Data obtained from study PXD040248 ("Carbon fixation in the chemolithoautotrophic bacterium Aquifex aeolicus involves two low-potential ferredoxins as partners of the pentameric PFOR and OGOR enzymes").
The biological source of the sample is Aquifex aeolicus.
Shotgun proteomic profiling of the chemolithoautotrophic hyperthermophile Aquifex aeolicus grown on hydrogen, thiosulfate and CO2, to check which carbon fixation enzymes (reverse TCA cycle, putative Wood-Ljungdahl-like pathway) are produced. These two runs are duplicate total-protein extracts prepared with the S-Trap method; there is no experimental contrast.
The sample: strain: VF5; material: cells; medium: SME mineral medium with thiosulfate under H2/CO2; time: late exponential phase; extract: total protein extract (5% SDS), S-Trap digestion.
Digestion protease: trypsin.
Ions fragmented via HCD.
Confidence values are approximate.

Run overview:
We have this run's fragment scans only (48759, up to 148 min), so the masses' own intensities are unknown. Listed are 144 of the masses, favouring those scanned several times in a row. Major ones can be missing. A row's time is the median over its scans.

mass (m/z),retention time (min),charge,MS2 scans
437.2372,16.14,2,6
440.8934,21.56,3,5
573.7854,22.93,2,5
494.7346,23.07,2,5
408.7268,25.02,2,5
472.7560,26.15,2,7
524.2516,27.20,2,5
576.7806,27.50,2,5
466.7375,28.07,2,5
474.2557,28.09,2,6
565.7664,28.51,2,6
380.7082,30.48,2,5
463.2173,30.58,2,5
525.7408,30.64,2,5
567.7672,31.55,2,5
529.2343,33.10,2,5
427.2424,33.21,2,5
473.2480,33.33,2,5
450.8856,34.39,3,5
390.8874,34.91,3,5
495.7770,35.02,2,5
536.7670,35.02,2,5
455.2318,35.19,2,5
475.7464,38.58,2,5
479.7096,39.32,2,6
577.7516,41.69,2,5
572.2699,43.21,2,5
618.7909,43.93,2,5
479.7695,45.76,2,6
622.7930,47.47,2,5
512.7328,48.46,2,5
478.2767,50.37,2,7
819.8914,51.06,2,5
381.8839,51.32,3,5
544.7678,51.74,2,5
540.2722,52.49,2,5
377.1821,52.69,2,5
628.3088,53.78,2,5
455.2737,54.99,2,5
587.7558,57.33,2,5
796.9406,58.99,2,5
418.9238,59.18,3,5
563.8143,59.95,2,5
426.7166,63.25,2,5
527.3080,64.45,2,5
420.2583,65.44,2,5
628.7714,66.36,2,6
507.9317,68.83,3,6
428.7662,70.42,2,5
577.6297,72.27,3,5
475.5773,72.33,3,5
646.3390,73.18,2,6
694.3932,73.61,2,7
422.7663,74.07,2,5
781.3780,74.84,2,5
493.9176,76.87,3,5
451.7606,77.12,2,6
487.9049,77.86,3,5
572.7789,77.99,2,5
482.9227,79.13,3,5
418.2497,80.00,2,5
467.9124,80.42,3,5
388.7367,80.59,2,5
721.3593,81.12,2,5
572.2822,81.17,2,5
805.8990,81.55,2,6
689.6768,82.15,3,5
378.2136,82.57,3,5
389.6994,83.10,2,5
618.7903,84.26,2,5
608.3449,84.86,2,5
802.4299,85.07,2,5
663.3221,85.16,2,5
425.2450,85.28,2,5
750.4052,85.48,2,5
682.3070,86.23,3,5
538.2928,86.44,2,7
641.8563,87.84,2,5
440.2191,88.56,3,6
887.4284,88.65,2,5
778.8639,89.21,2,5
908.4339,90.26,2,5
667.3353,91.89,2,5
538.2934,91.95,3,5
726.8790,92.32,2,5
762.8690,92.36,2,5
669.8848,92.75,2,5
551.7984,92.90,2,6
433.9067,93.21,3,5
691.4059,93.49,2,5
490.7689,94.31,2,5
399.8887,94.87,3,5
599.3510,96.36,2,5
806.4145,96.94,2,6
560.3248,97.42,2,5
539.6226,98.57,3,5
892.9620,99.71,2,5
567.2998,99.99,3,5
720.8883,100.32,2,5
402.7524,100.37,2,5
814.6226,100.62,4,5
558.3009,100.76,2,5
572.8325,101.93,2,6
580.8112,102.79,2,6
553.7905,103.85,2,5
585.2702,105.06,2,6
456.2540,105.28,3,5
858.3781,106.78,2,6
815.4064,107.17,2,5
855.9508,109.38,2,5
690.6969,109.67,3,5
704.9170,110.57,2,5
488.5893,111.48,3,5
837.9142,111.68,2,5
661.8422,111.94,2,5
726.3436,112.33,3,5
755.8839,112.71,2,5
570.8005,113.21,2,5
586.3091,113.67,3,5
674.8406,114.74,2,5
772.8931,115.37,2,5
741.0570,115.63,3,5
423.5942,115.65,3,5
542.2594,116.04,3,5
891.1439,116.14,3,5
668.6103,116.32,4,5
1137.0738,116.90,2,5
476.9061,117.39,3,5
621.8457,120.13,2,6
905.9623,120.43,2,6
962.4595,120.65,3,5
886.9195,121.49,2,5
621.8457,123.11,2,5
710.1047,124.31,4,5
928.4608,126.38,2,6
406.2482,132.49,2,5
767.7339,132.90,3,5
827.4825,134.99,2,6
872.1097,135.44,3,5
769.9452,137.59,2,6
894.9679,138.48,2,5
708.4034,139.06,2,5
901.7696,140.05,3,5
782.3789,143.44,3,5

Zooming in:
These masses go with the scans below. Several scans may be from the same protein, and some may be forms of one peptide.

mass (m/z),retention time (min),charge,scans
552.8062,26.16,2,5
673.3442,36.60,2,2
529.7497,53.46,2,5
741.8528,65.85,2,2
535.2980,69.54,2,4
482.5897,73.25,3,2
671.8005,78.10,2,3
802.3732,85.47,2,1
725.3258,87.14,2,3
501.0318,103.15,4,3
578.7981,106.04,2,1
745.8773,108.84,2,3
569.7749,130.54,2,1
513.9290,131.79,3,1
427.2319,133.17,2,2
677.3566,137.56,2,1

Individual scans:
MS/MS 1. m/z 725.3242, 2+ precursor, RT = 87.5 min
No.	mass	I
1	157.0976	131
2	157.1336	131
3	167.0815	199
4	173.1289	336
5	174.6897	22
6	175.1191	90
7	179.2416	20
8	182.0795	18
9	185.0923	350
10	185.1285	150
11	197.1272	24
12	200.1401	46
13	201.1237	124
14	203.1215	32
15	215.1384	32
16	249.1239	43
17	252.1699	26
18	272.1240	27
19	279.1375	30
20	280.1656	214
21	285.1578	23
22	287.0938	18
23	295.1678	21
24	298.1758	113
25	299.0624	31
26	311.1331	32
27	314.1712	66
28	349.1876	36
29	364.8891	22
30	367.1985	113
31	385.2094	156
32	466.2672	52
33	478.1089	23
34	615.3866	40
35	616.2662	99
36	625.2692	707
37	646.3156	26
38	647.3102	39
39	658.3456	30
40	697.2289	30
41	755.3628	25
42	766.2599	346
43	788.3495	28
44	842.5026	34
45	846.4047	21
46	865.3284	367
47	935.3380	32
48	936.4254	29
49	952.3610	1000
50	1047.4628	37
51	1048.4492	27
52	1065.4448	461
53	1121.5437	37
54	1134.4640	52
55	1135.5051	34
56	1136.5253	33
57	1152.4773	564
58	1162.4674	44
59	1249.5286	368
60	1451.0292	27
Sequence: unassigned

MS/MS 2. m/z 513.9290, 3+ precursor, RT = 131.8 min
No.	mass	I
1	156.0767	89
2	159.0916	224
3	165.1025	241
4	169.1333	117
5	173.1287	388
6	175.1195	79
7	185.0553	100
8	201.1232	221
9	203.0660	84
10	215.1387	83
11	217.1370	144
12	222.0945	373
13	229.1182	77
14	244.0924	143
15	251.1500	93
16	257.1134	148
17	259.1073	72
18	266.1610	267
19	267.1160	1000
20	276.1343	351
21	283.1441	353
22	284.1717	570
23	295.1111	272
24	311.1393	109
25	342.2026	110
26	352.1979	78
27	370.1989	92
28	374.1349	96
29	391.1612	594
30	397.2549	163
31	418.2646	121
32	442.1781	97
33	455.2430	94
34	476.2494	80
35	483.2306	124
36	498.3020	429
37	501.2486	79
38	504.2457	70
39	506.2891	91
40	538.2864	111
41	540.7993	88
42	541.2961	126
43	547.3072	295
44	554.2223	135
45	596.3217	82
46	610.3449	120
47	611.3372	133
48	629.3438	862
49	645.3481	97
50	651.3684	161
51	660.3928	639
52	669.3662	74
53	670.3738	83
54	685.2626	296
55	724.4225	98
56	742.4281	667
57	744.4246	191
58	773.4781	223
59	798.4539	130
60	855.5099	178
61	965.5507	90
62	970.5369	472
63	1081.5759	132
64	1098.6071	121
Sequence: MYFQDIIMTLHK
Match confidence: confident
Other contenders: -
Peak annotations:
- DI-CO internal, 201.1232
- TL internal, 215.1387
- DI internal, 229.1182
- QD internal, 244.0924
- LH internal, 251.1500
- y2-H2O, 266.1610
- a2, 267.1160
- FQ internal, 276.1343
- YF-CO internal, 283.1441
- y2, 284.1717
- b2, 295.1111
- YF internal, 311.1393
- DII internal, 342.2026
- TLH internal, 352.1979
- FQD internal, 391.1612
- y3, 397.2549
- b3, 442.1781
- y4, 498.3020
- FQDI internal, 504.2457
- y9-H2O^2, 540.7993
- YFQD internal, 554.2223
- y5-H2O, 611.3372
- y5, 629.3438
- b5, 685.2626
- y6-H2O, 724.4225
- y6, 742.4281
- y7, 855.5099
- y8, 970.5369
- y9-NH3, 1081.5759

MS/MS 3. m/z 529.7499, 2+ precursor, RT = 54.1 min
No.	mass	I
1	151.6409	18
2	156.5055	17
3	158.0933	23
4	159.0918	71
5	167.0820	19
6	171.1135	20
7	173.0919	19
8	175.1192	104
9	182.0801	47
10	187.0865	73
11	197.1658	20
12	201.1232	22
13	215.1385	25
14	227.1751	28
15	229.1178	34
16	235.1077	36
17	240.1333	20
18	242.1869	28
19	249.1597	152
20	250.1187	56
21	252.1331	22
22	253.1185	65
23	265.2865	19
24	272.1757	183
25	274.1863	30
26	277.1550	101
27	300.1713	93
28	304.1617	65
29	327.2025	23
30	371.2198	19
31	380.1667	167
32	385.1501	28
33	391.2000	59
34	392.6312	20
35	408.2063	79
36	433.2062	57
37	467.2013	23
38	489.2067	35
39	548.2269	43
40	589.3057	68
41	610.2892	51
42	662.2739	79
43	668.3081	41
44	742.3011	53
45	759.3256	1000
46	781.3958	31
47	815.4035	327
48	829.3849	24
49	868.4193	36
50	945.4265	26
Sequence: IWPNDEER
Match confidence: confident
Other contenders: -
Peak annotations:
- y1-NH3, 158.0933
- imm W, 159.0918
- y1, 175.1192
- a2, 272.1757
- b2, 300.1713
- y2, 304.1617
- y6^2, 380.1667
- y3, 433.2062
- y4, 548.2269
- y5, 662.2739
- y6-NH3, 742.3011
- y6, 759.3256

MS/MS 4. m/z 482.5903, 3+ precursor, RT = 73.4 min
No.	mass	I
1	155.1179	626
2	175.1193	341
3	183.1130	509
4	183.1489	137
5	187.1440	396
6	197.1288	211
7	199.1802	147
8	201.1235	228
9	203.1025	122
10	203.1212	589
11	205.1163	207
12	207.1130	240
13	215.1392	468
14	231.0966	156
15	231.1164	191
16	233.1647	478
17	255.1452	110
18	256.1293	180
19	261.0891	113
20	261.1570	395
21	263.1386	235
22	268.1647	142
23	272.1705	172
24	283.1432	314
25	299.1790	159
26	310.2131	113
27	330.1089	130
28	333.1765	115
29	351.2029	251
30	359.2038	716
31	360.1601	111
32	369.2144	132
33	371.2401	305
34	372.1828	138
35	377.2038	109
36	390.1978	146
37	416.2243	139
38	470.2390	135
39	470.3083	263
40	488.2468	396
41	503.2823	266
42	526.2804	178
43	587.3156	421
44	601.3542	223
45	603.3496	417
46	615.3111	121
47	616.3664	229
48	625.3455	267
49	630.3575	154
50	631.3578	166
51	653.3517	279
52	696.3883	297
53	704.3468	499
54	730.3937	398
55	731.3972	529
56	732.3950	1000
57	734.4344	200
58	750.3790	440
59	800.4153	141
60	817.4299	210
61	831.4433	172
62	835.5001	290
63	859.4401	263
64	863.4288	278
Sequence: KPWNVAYVEPSR
Match confidence: confident
Other contenders: -
Peak annotations:
- y1, 175.1193
- y3, 359.2038
- y4-H2O, 470.2390
- y4, 488.2468
- b4, 526.2804
- y5, 587.3156
- b5, 625.3455
- b6, 696.3883
- y6, 750.3790
- b7, 859.4401

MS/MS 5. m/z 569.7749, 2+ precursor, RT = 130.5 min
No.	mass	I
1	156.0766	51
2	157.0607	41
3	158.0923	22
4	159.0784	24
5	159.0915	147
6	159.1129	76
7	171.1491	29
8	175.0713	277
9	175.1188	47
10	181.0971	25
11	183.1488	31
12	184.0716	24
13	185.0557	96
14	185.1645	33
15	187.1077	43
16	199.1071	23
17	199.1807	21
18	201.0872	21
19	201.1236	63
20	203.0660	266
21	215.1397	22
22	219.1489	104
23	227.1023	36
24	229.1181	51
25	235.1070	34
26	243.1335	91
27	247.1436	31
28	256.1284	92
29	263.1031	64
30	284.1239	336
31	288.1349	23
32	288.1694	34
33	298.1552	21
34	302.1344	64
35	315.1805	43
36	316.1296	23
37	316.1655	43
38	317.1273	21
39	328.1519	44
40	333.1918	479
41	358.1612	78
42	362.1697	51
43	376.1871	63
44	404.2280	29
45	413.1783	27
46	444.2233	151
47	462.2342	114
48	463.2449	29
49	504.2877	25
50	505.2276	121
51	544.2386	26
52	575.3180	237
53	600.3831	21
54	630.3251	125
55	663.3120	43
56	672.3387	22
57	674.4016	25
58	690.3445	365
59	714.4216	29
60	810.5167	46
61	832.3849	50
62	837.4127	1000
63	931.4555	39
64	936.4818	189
Sequence: DSVFDIEWK
Match confidence: confident
Other contenders: -
Peak annotations:
- imm W, 159.0915
- SV-CO internal, 159.1129
- a2, 175.0713
- b2-H2O, 185.0557
- SV internal, 187.1077
- DI-CO internal, 201.1236
- b2, 203.0660
- IE-CO internal, 215.1397
- VF-CO internal, 219.1489
- DI internal, 229.1181
- FD-CO internal, 235.1070
- IE internal, 243.1335
- VF internal, 247.1436
- FD internal, 263.1031
- b3-H2O, 284.1239
- EW-CO internal, 288.1349
- b3, 302.1344
- y2-H2O, 315.1805
- EW internal, 316.1296
- y2-NH3, 316.1655
- y2, 333.1918
- DIE internal, 358.1612
- VFD internal, 362.1697
- FDI internal, 376.1871
- y3-H2O, 444.2233
- y3, 462.2342
- FDIE internal, 505.2276
- DIEW internal, 544.2386
- y4, 575.3180
- y5-H2O, 672.3387
- y5, 690.3445
- y6, 837.4127
- y7, 936.4818

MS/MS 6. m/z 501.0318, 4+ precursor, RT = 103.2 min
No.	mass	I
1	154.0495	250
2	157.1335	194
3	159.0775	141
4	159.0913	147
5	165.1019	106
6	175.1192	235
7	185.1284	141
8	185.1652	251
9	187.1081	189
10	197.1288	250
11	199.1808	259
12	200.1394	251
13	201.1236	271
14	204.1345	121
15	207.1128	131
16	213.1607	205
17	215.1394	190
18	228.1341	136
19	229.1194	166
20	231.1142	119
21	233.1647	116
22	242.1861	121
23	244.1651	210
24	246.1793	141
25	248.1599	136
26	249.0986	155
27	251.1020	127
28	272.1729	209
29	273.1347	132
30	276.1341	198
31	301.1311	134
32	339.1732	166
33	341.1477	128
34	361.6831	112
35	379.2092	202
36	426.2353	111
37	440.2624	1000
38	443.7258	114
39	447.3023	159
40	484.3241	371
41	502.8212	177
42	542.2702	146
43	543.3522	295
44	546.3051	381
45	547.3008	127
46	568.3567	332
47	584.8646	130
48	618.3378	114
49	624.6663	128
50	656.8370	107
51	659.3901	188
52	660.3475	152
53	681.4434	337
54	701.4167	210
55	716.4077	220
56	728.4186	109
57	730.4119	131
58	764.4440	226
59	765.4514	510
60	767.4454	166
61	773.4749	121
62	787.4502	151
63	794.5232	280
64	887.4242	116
Sequence: LQHYYQFQVILKPAPR
Match confidence: confident
Other contenders: -
Peak annotations:
- y1, 175.1192
- y2, 272.1729
- b3, 379.2092
- y4, 440.2624
- y8^2, 447.3023
- y9-NH3^2, 502.8212
- b4, 542.2702
- y5, 568.3567
- y10^2, 584.8646
- y6, 681.4434
- y7, 794.5232

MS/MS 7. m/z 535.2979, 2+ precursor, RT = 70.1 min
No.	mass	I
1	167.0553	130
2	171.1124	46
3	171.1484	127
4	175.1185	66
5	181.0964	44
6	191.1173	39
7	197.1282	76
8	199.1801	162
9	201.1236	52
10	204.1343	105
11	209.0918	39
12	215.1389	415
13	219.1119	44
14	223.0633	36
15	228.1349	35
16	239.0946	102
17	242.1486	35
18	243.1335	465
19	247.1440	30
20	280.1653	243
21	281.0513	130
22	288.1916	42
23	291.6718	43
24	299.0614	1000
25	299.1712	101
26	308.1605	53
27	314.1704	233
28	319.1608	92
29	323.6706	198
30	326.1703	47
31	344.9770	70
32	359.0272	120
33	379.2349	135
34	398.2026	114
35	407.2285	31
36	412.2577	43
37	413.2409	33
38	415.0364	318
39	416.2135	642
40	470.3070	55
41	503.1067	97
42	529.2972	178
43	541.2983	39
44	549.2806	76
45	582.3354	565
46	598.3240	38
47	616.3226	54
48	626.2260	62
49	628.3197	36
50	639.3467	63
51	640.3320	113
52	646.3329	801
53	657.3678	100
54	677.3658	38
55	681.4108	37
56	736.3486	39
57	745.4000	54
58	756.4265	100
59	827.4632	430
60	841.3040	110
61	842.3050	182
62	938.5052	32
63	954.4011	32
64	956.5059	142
Sequence: IEAVQLPN[Deamidated]GK
Match confidence: confident
Other contenders: -
Peak annotations:
- y2, 204.1343
- a2, 215.1389
- b2, 243.1335
- AVQ internal, 299.1712
- b3, 314.1704
- y3, 319.1608
- LPN[Deamidated] internal, 326.1703
- y4-H2O, 398.2026
- AVQL internal, 412.2577
- b4, 413.2409
- y4, 416.2135
- y5, 529.2972
- b5, 541.2983
- y6-NH3, 640.3320
- y7, 756.4265
- y8, 827.4632
- y9, 956.5059

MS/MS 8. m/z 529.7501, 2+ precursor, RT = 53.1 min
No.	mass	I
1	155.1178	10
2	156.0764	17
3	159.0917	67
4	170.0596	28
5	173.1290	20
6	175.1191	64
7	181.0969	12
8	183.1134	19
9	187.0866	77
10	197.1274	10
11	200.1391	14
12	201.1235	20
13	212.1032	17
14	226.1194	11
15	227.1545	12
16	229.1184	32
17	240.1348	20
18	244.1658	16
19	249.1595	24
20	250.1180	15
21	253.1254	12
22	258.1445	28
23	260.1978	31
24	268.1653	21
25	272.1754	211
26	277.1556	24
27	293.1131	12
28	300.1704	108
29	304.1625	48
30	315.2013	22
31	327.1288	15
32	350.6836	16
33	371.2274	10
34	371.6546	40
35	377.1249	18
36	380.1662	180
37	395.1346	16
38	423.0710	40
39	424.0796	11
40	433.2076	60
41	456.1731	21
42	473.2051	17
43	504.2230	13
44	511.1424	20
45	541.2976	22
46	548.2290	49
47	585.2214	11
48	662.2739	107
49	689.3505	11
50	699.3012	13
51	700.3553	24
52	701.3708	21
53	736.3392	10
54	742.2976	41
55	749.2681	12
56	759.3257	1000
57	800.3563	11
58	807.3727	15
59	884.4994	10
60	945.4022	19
Same precursor as scan 3. The peaks in common include scan 3's b2, y1, y2, y3, y4, y5, y6 and y6^2.
Sequence: IWPNDEER
Match confidence: confident
Other contenders: -
Peak annotations:
- imm W, 159.0917
- y1, 175.1191
- PN internal, 212.1032
- a2, 272.1754
- b2, 300.1704
- y2, 304.1625
- PND internal, 327.1288
- y6-NH3^2, 371.6546
- y6^2, 380.1662
- y3, 433.2076
- PNDE internal, 456.1731
- y7^2, 473.2051
- y4, 548.2290
- y5, 662.2739
- y6-NH3, 742.2976
- y6, 759.3257
- y7, 945.4022

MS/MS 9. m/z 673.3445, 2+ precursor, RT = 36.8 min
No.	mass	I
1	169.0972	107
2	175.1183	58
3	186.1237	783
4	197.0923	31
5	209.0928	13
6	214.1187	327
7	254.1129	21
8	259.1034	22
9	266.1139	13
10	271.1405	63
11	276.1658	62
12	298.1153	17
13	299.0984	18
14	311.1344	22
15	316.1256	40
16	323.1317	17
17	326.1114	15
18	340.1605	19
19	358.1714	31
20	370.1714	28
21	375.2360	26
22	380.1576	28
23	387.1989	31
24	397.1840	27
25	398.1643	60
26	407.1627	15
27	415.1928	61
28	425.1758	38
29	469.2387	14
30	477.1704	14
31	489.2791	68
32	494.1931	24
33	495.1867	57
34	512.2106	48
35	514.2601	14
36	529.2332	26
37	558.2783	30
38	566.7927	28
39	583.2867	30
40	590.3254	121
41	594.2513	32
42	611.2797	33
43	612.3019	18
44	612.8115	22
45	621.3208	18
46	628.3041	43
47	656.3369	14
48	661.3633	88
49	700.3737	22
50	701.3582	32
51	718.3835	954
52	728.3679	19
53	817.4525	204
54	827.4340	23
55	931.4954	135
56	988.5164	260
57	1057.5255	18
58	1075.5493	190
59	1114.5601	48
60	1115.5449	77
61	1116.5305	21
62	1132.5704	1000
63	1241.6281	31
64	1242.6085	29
Sequence: NVGSGNVGATNVTR
Match confidence: confident
Other contenders: -
Peak annotations:
- y1, 175.1183
- a2, 186.1237
- b2-NH3, 197.0923
- b2, 214.1187
- b3-NH3, 254.1129
- SGN internal, 259.1034
- b3, 271.1405
- y2, 276.1658
- GSGN internal, 316.1256
- b4-H2O, 340.1605
- b4, 358.1714
- y3, 375.2360
- a5, 387.1989
- b5-H2O, 397.1840
- b5-NH3, 398.1643
- b5, 415.1928
- y4, 489.2791
- b6-NH3, 512.2106
- b6, 529.2332
- y12-NH3^2, 558.2783
- y12^2, 566.7927
- y5, 590.3254
- b7-NH3, 611.2797
- b7, 628.3041
- y6, 661.3633
- y7-H2O, 700.3737
- y7-NH3, 701.3582
- y7, 718.3835
- y8, 817.4525
- y9, 931.4954
- y10, 988.5164
- y11, 1075.5493
- y12-H2O, 1114.5601
- y12-NH3, 1115.5449
- y12, 1132.5704

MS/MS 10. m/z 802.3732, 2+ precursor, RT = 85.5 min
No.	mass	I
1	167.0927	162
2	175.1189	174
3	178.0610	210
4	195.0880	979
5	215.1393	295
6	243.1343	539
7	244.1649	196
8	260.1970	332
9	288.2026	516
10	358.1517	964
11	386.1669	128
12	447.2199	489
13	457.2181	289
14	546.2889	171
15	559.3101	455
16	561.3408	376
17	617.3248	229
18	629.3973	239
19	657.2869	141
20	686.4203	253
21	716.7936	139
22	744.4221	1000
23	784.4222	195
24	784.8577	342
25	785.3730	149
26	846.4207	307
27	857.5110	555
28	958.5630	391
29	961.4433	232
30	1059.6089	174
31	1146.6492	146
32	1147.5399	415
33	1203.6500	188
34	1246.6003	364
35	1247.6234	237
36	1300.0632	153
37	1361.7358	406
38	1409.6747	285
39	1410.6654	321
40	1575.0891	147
Sequence: GHYVWDGTEPDSLK
Match confidence: confident
Other contenders: -
Peak annotations:
- a2, 167.0927
- b2, 195.0880
- y2, 260.1970
- b3, 358.1517
- b4, 457.2181
- y5, 559.3101
- y8, 846.4207
- y9, 961.4433
- y10, 1147.5399
- y11, 1246.6003
- y12, 1409.6747

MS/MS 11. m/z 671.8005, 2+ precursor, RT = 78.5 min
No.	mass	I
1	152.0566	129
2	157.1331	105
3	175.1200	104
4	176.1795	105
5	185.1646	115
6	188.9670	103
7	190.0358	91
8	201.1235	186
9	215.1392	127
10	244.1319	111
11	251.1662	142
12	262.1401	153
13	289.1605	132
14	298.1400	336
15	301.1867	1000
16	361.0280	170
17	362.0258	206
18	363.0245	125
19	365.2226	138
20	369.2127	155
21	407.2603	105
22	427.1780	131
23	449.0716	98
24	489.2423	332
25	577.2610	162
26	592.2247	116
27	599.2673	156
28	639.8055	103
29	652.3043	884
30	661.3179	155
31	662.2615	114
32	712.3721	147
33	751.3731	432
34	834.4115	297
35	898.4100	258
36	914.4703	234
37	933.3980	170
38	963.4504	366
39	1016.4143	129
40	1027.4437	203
Sequence: DSIEM[Oxidation]VYAENR
Match confidence: confident
Other contenders: -
Peak annotations:
- y1, 175.1200
- y2, 289.1605
- b3-H2O, 298.1400
- b4-H2O, 427.1780
- y4, 489.2423
- b5, 592.2247
- precursor-CH4SO^2, 639.8055
- y5, 652.3043
- y6, 751.3731
- y7-CH4SO, 834.4115
- y7, 898.4100
- y8-CH4SO, 963.4504
- y8, 1027.4437

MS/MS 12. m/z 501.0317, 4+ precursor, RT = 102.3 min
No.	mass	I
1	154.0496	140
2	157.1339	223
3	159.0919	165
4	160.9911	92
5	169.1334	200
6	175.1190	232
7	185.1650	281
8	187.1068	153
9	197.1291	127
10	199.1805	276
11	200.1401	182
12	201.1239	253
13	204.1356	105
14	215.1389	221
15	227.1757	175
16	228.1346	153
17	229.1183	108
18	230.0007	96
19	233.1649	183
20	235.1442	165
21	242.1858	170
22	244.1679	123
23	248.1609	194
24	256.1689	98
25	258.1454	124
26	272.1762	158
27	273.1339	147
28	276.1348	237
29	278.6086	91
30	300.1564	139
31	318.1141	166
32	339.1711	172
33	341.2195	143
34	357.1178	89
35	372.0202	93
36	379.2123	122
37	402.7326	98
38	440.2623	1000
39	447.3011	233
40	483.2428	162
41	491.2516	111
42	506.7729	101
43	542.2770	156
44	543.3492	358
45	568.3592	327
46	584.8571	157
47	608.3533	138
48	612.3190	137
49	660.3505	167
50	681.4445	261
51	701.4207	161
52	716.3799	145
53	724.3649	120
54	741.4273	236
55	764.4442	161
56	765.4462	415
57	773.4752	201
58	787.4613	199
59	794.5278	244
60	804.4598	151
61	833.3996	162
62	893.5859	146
Same precursor as scan 6. The peaks in common include that scan's y1, y2, y4, y5, y6, y7, y8^2 and y10^2.
Sequence: LQHYYQFQVILKPAPR
Match confidence: confident
Other contenders: -
Peak annotations:
- y1, 175.1190
- y2, 272.1762
- y6^2, 341.2195
- b3, 379.2123
- y4, 440.2623
- y8^2, 447.3011
- b4, 542.2770
- y5, 568.3592
- y10^2, 584.8571
- y6, 681.4445
- y7, 794.5278
- b6, 833.3996
- y8, 893.5859

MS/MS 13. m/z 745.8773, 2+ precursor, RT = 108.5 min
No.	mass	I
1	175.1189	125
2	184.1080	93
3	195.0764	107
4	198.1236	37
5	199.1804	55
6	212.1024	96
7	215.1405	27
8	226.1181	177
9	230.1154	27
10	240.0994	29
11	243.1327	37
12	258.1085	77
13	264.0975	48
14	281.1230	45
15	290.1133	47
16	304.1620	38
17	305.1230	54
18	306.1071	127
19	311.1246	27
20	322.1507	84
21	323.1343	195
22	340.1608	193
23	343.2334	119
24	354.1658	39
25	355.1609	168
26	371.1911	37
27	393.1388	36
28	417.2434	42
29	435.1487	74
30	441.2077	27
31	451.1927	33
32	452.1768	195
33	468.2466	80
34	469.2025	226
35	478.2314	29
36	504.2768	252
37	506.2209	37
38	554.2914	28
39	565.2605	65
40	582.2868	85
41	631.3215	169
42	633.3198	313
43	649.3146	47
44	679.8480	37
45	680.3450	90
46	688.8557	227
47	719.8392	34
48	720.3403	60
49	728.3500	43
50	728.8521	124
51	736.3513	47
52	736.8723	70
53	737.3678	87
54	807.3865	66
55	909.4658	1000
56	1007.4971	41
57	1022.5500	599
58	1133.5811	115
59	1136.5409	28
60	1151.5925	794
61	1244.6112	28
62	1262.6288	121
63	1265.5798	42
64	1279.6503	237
Sequence: NPQEIYLESLER
Match confidence: confident
Other contenders: -
Peak annotations:
- y1, 175.1189
- a2, 184.1080
- b2-NH3, 195.0764
- PQ-CO internal, 198.1236
- b2, 212.1024
- EI-CO internal, 215.1405
- PQ internal, 226.1181
- QE-CO internal, 230.1154
- QE-H2O internal, 240.0994
- EI internal, 243.1327
- QE internal, 258.1085
- y2, 304.1620
- b3-H2O, 322.1507
- b3-NH3, 323.1343
- b3, 340.1608
- PQE internal, 355.1609
- QEI internal, 371.1911
- y3, 417.2434
- a4, 441.2077
- b4-H2O, 451.1927
- b4-NH3, 452.1768
- PQEI internal, 468.2466
- b4, 469.2025
- y4, 504.2768
- a5, 554.2914
- b5-NH3, 565.2605
- b5, 582.2868
- y10-H2O^2, 631.3215
- y5, 633.3198
- y11-H2O^2, 679.8480
- y11-NH3^2, 680.3450
- y11^2, 688.8557
- precursor-H2O^2, 736.8723
- precursor-NH3^2, 737.3678
- y7, 909.4658
- y8, 1022.5500
- y9-H2O, 1133.5811
- y9, 1151.5925
- y10-NH3, 1262.6288
- y10, 1279.6503
Probably mixed in: LLEESIASPEEFK (2+), giving y5 649.3146, y6 736.3513, y7 807.3865, y9 1007.4971, y10 1136.5409, y11 1265.5798

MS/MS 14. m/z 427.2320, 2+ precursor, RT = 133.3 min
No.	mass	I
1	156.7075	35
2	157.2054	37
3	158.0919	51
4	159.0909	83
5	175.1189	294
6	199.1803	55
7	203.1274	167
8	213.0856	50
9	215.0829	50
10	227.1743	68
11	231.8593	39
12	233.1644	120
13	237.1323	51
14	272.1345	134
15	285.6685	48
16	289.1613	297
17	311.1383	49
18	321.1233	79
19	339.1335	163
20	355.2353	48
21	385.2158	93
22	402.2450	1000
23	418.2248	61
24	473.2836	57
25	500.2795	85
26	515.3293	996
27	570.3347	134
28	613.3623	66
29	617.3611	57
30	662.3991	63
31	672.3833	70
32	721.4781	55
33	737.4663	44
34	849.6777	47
Sequence: unknown

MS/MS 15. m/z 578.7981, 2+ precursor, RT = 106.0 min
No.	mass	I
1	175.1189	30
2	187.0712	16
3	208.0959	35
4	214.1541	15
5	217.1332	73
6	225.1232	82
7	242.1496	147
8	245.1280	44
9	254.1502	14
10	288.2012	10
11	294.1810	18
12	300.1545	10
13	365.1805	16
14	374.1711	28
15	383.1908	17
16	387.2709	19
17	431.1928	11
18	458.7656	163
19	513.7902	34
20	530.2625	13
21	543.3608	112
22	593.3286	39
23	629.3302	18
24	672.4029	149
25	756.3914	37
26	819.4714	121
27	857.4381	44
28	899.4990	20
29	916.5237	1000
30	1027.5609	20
Sequence: EGITYGEIFK
Match confidence: probable
Other contenders: -
Peak annotations:
- b2, 187.0712
- y2, 294.1810
- b3, 300.1545
- b4-H2O, 383.1908
- y5, 593.3286
- y6, 756.3914
- y7, 857.4381
Probably mixed in: IQPFEGVVIR (2+), giving y1 175.1189, b2 242.1496, y2 288.2012, y3 387.2709, y5 543.3608, y6 672.4029, y7 819.4714, y8 916.5237

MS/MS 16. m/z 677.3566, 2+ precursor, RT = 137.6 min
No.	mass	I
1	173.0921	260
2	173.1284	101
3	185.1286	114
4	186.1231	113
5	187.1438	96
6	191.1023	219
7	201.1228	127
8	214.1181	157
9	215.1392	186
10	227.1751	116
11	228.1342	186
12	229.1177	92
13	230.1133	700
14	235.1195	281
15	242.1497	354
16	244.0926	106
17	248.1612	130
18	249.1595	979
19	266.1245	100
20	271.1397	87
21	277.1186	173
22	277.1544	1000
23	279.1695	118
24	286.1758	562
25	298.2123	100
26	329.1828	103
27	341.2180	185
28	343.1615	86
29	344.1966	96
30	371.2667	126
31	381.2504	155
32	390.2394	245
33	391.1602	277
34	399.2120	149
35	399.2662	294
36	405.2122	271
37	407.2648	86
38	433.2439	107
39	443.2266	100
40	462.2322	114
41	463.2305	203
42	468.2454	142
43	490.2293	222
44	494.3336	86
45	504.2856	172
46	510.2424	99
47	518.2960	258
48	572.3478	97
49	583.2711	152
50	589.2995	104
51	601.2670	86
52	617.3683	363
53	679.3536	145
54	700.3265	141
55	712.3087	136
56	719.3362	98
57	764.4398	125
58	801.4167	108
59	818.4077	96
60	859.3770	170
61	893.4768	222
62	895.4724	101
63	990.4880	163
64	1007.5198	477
Sequence: LYLQVFENVGAT
Match confidence: confident
Other contenders: -
Peak annotations:
- y2-H2O, 173.0921
- NV-CO internal, 186.1231
- y2, 191.1023
- NV internal, 214.1181
- QV internal, 228.1342
- y3-H2O, 230.1133
- LQ internal, 242.1497
- EN internal, 244.0926
- a2, 249.1595
- NVG internal, 271.1397
- FE internal, 277.1186
- b2, 277.1544
- y4-H2O, 329.1828
- LQV internal, 341.2180
- ENV internal, 343.1615
- b3, 390.2394
- FEN internal, 391.1602
- YLQ internal, 405.2122
- y5-H2O, 443.2266
- VFEN internal, 490.2293
- YLQV internal, 504.2856
- b4, 518.2960
- b5, 617.3683
- y7-H2O, 719.3362
- b6, 764.4398
- y8-H2O, 818.4077
- b7, 893.4768
- b8-NH3, 990.4880
- b8, 1007.5198

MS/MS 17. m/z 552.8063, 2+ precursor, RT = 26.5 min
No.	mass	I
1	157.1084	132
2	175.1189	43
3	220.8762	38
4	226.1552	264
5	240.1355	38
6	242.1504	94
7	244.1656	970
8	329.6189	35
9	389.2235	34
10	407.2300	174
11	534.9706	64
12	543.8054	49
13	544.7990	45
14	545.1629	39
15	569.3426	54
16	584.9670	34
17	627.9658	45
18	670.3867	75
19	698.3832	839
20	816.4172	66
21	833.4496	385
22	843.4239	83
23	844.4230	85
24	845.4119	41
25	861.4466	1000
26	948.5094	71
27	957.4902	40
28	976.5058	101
Sequence: RPITTEYPK
Match confidence: confident
Other contenders: -
Peak annotations:
- y2-H2O, 226.1552
- y2, 244.1656
- y3, 407.2300
- precursor-H2O^2, 543.8054
- b5, 569.3426
- a6, 670.3867
- b6, 698.3832
- y7-H2O, 833.4496
- b7-NH3, 844.4230
- b7, 861.4466
- y8, 948.5094

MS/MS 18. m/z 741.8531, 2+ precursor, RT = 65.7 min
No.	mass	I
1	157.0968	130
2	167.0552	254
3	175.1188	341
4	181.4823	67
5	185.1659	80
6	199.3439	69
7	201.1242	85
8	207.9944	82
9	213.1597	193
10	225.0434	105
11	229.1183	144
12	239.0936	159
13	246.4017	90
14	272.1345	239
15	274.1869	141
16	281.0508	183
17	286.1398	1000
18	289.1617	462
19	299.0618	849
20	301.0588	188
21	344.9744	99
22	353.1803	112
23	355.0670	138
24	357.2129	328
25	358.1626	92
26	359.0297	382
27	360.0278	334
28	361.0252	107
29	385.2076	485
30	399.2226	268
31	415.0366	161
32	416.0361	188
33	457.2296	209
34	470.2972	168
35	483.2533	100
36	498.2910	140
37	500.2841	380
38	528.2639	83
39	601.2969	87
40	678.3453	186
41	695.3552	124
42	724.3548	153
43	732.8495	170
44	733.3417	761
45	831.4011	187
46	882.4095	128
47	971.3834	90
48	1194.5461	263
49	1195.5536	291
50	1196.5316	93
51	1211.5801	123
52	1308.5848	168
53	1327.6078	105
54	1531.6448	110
Sequence: RDSIEMVYAENR
Match confidence: probable
Other contenders: -
Peak annotations:
- y1, 175.1188
- b2, 272.1345
- y2, 289.1617
- b6-NH3^2, 358.1626
- b5, 601.2969
- precursor-H2O^2, 732.8495
- precursor-NH3^2, 733.3417
- b7, 831.4011
- y7, 882.4095
- b10, 1194.5461
- b10 isotope, 1195.5536
- y10, 1211.5801
- b11, 1308.5848

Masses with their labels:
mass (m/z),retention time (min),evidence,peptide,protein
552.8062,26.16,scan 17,RPITTEYPK,nuoI
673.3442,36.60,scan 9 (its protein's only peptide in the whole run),NVGSGNVGATNVTR,plsY (rests on one peptide)
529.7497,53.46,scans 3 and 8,IWPNDEER,nuoI
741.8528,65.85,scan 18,RDSIEMVYAENR,forD1
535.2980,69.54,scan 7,IEAVQLPN[Deamidated]GK,nuoI
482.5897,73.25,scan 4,KPWNVAYVEPSR,glyQ
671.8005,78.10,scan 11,DSIEM[Oxidation]VYAENR,forD1
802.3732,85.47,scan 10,GHYVWDGTEPDSLK,nuoI
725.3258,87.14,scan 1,no label,-
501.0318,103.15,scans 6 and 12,LQHYYQFQVILKPAPR,glyQ
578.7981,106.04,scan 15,EGITYGEIFK,glyQ
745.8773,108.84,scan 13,NPQEIYLESLER,glyQ
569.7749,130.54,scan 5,DSVFDIEWK,glyQ
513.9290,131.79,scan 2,MYFQDIIMTLHK,glyQ
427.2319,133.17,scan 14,no label,-
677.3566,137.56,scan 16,LYLQVFENVGAT,glyQ

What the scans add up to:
- Scans 2, 4, 5, 6, 12, 13, 15 and 16: 7 peptides of Glycine--tRNA ligase alpha subunit (glyQ, O67081). These scans cover residues 1-12, 46-57, 71-98, 172-190 and 274-285 of its 285 residues.
- Scans 3, 7, 8, 10 and 17: 4 peptides of NADH-quinone oxidoreductase subunit I (nuoI, O67337). These scans cover residues 37-45, 59-72, 105-114 and 183-190 of its 201 residues.
- Scans 11 and 18: 2 peptides of Ferredoxin oxidoreductase 1 subunit ForD (forD1, O67251). These scans cover residues 62-73 of its 79 residues.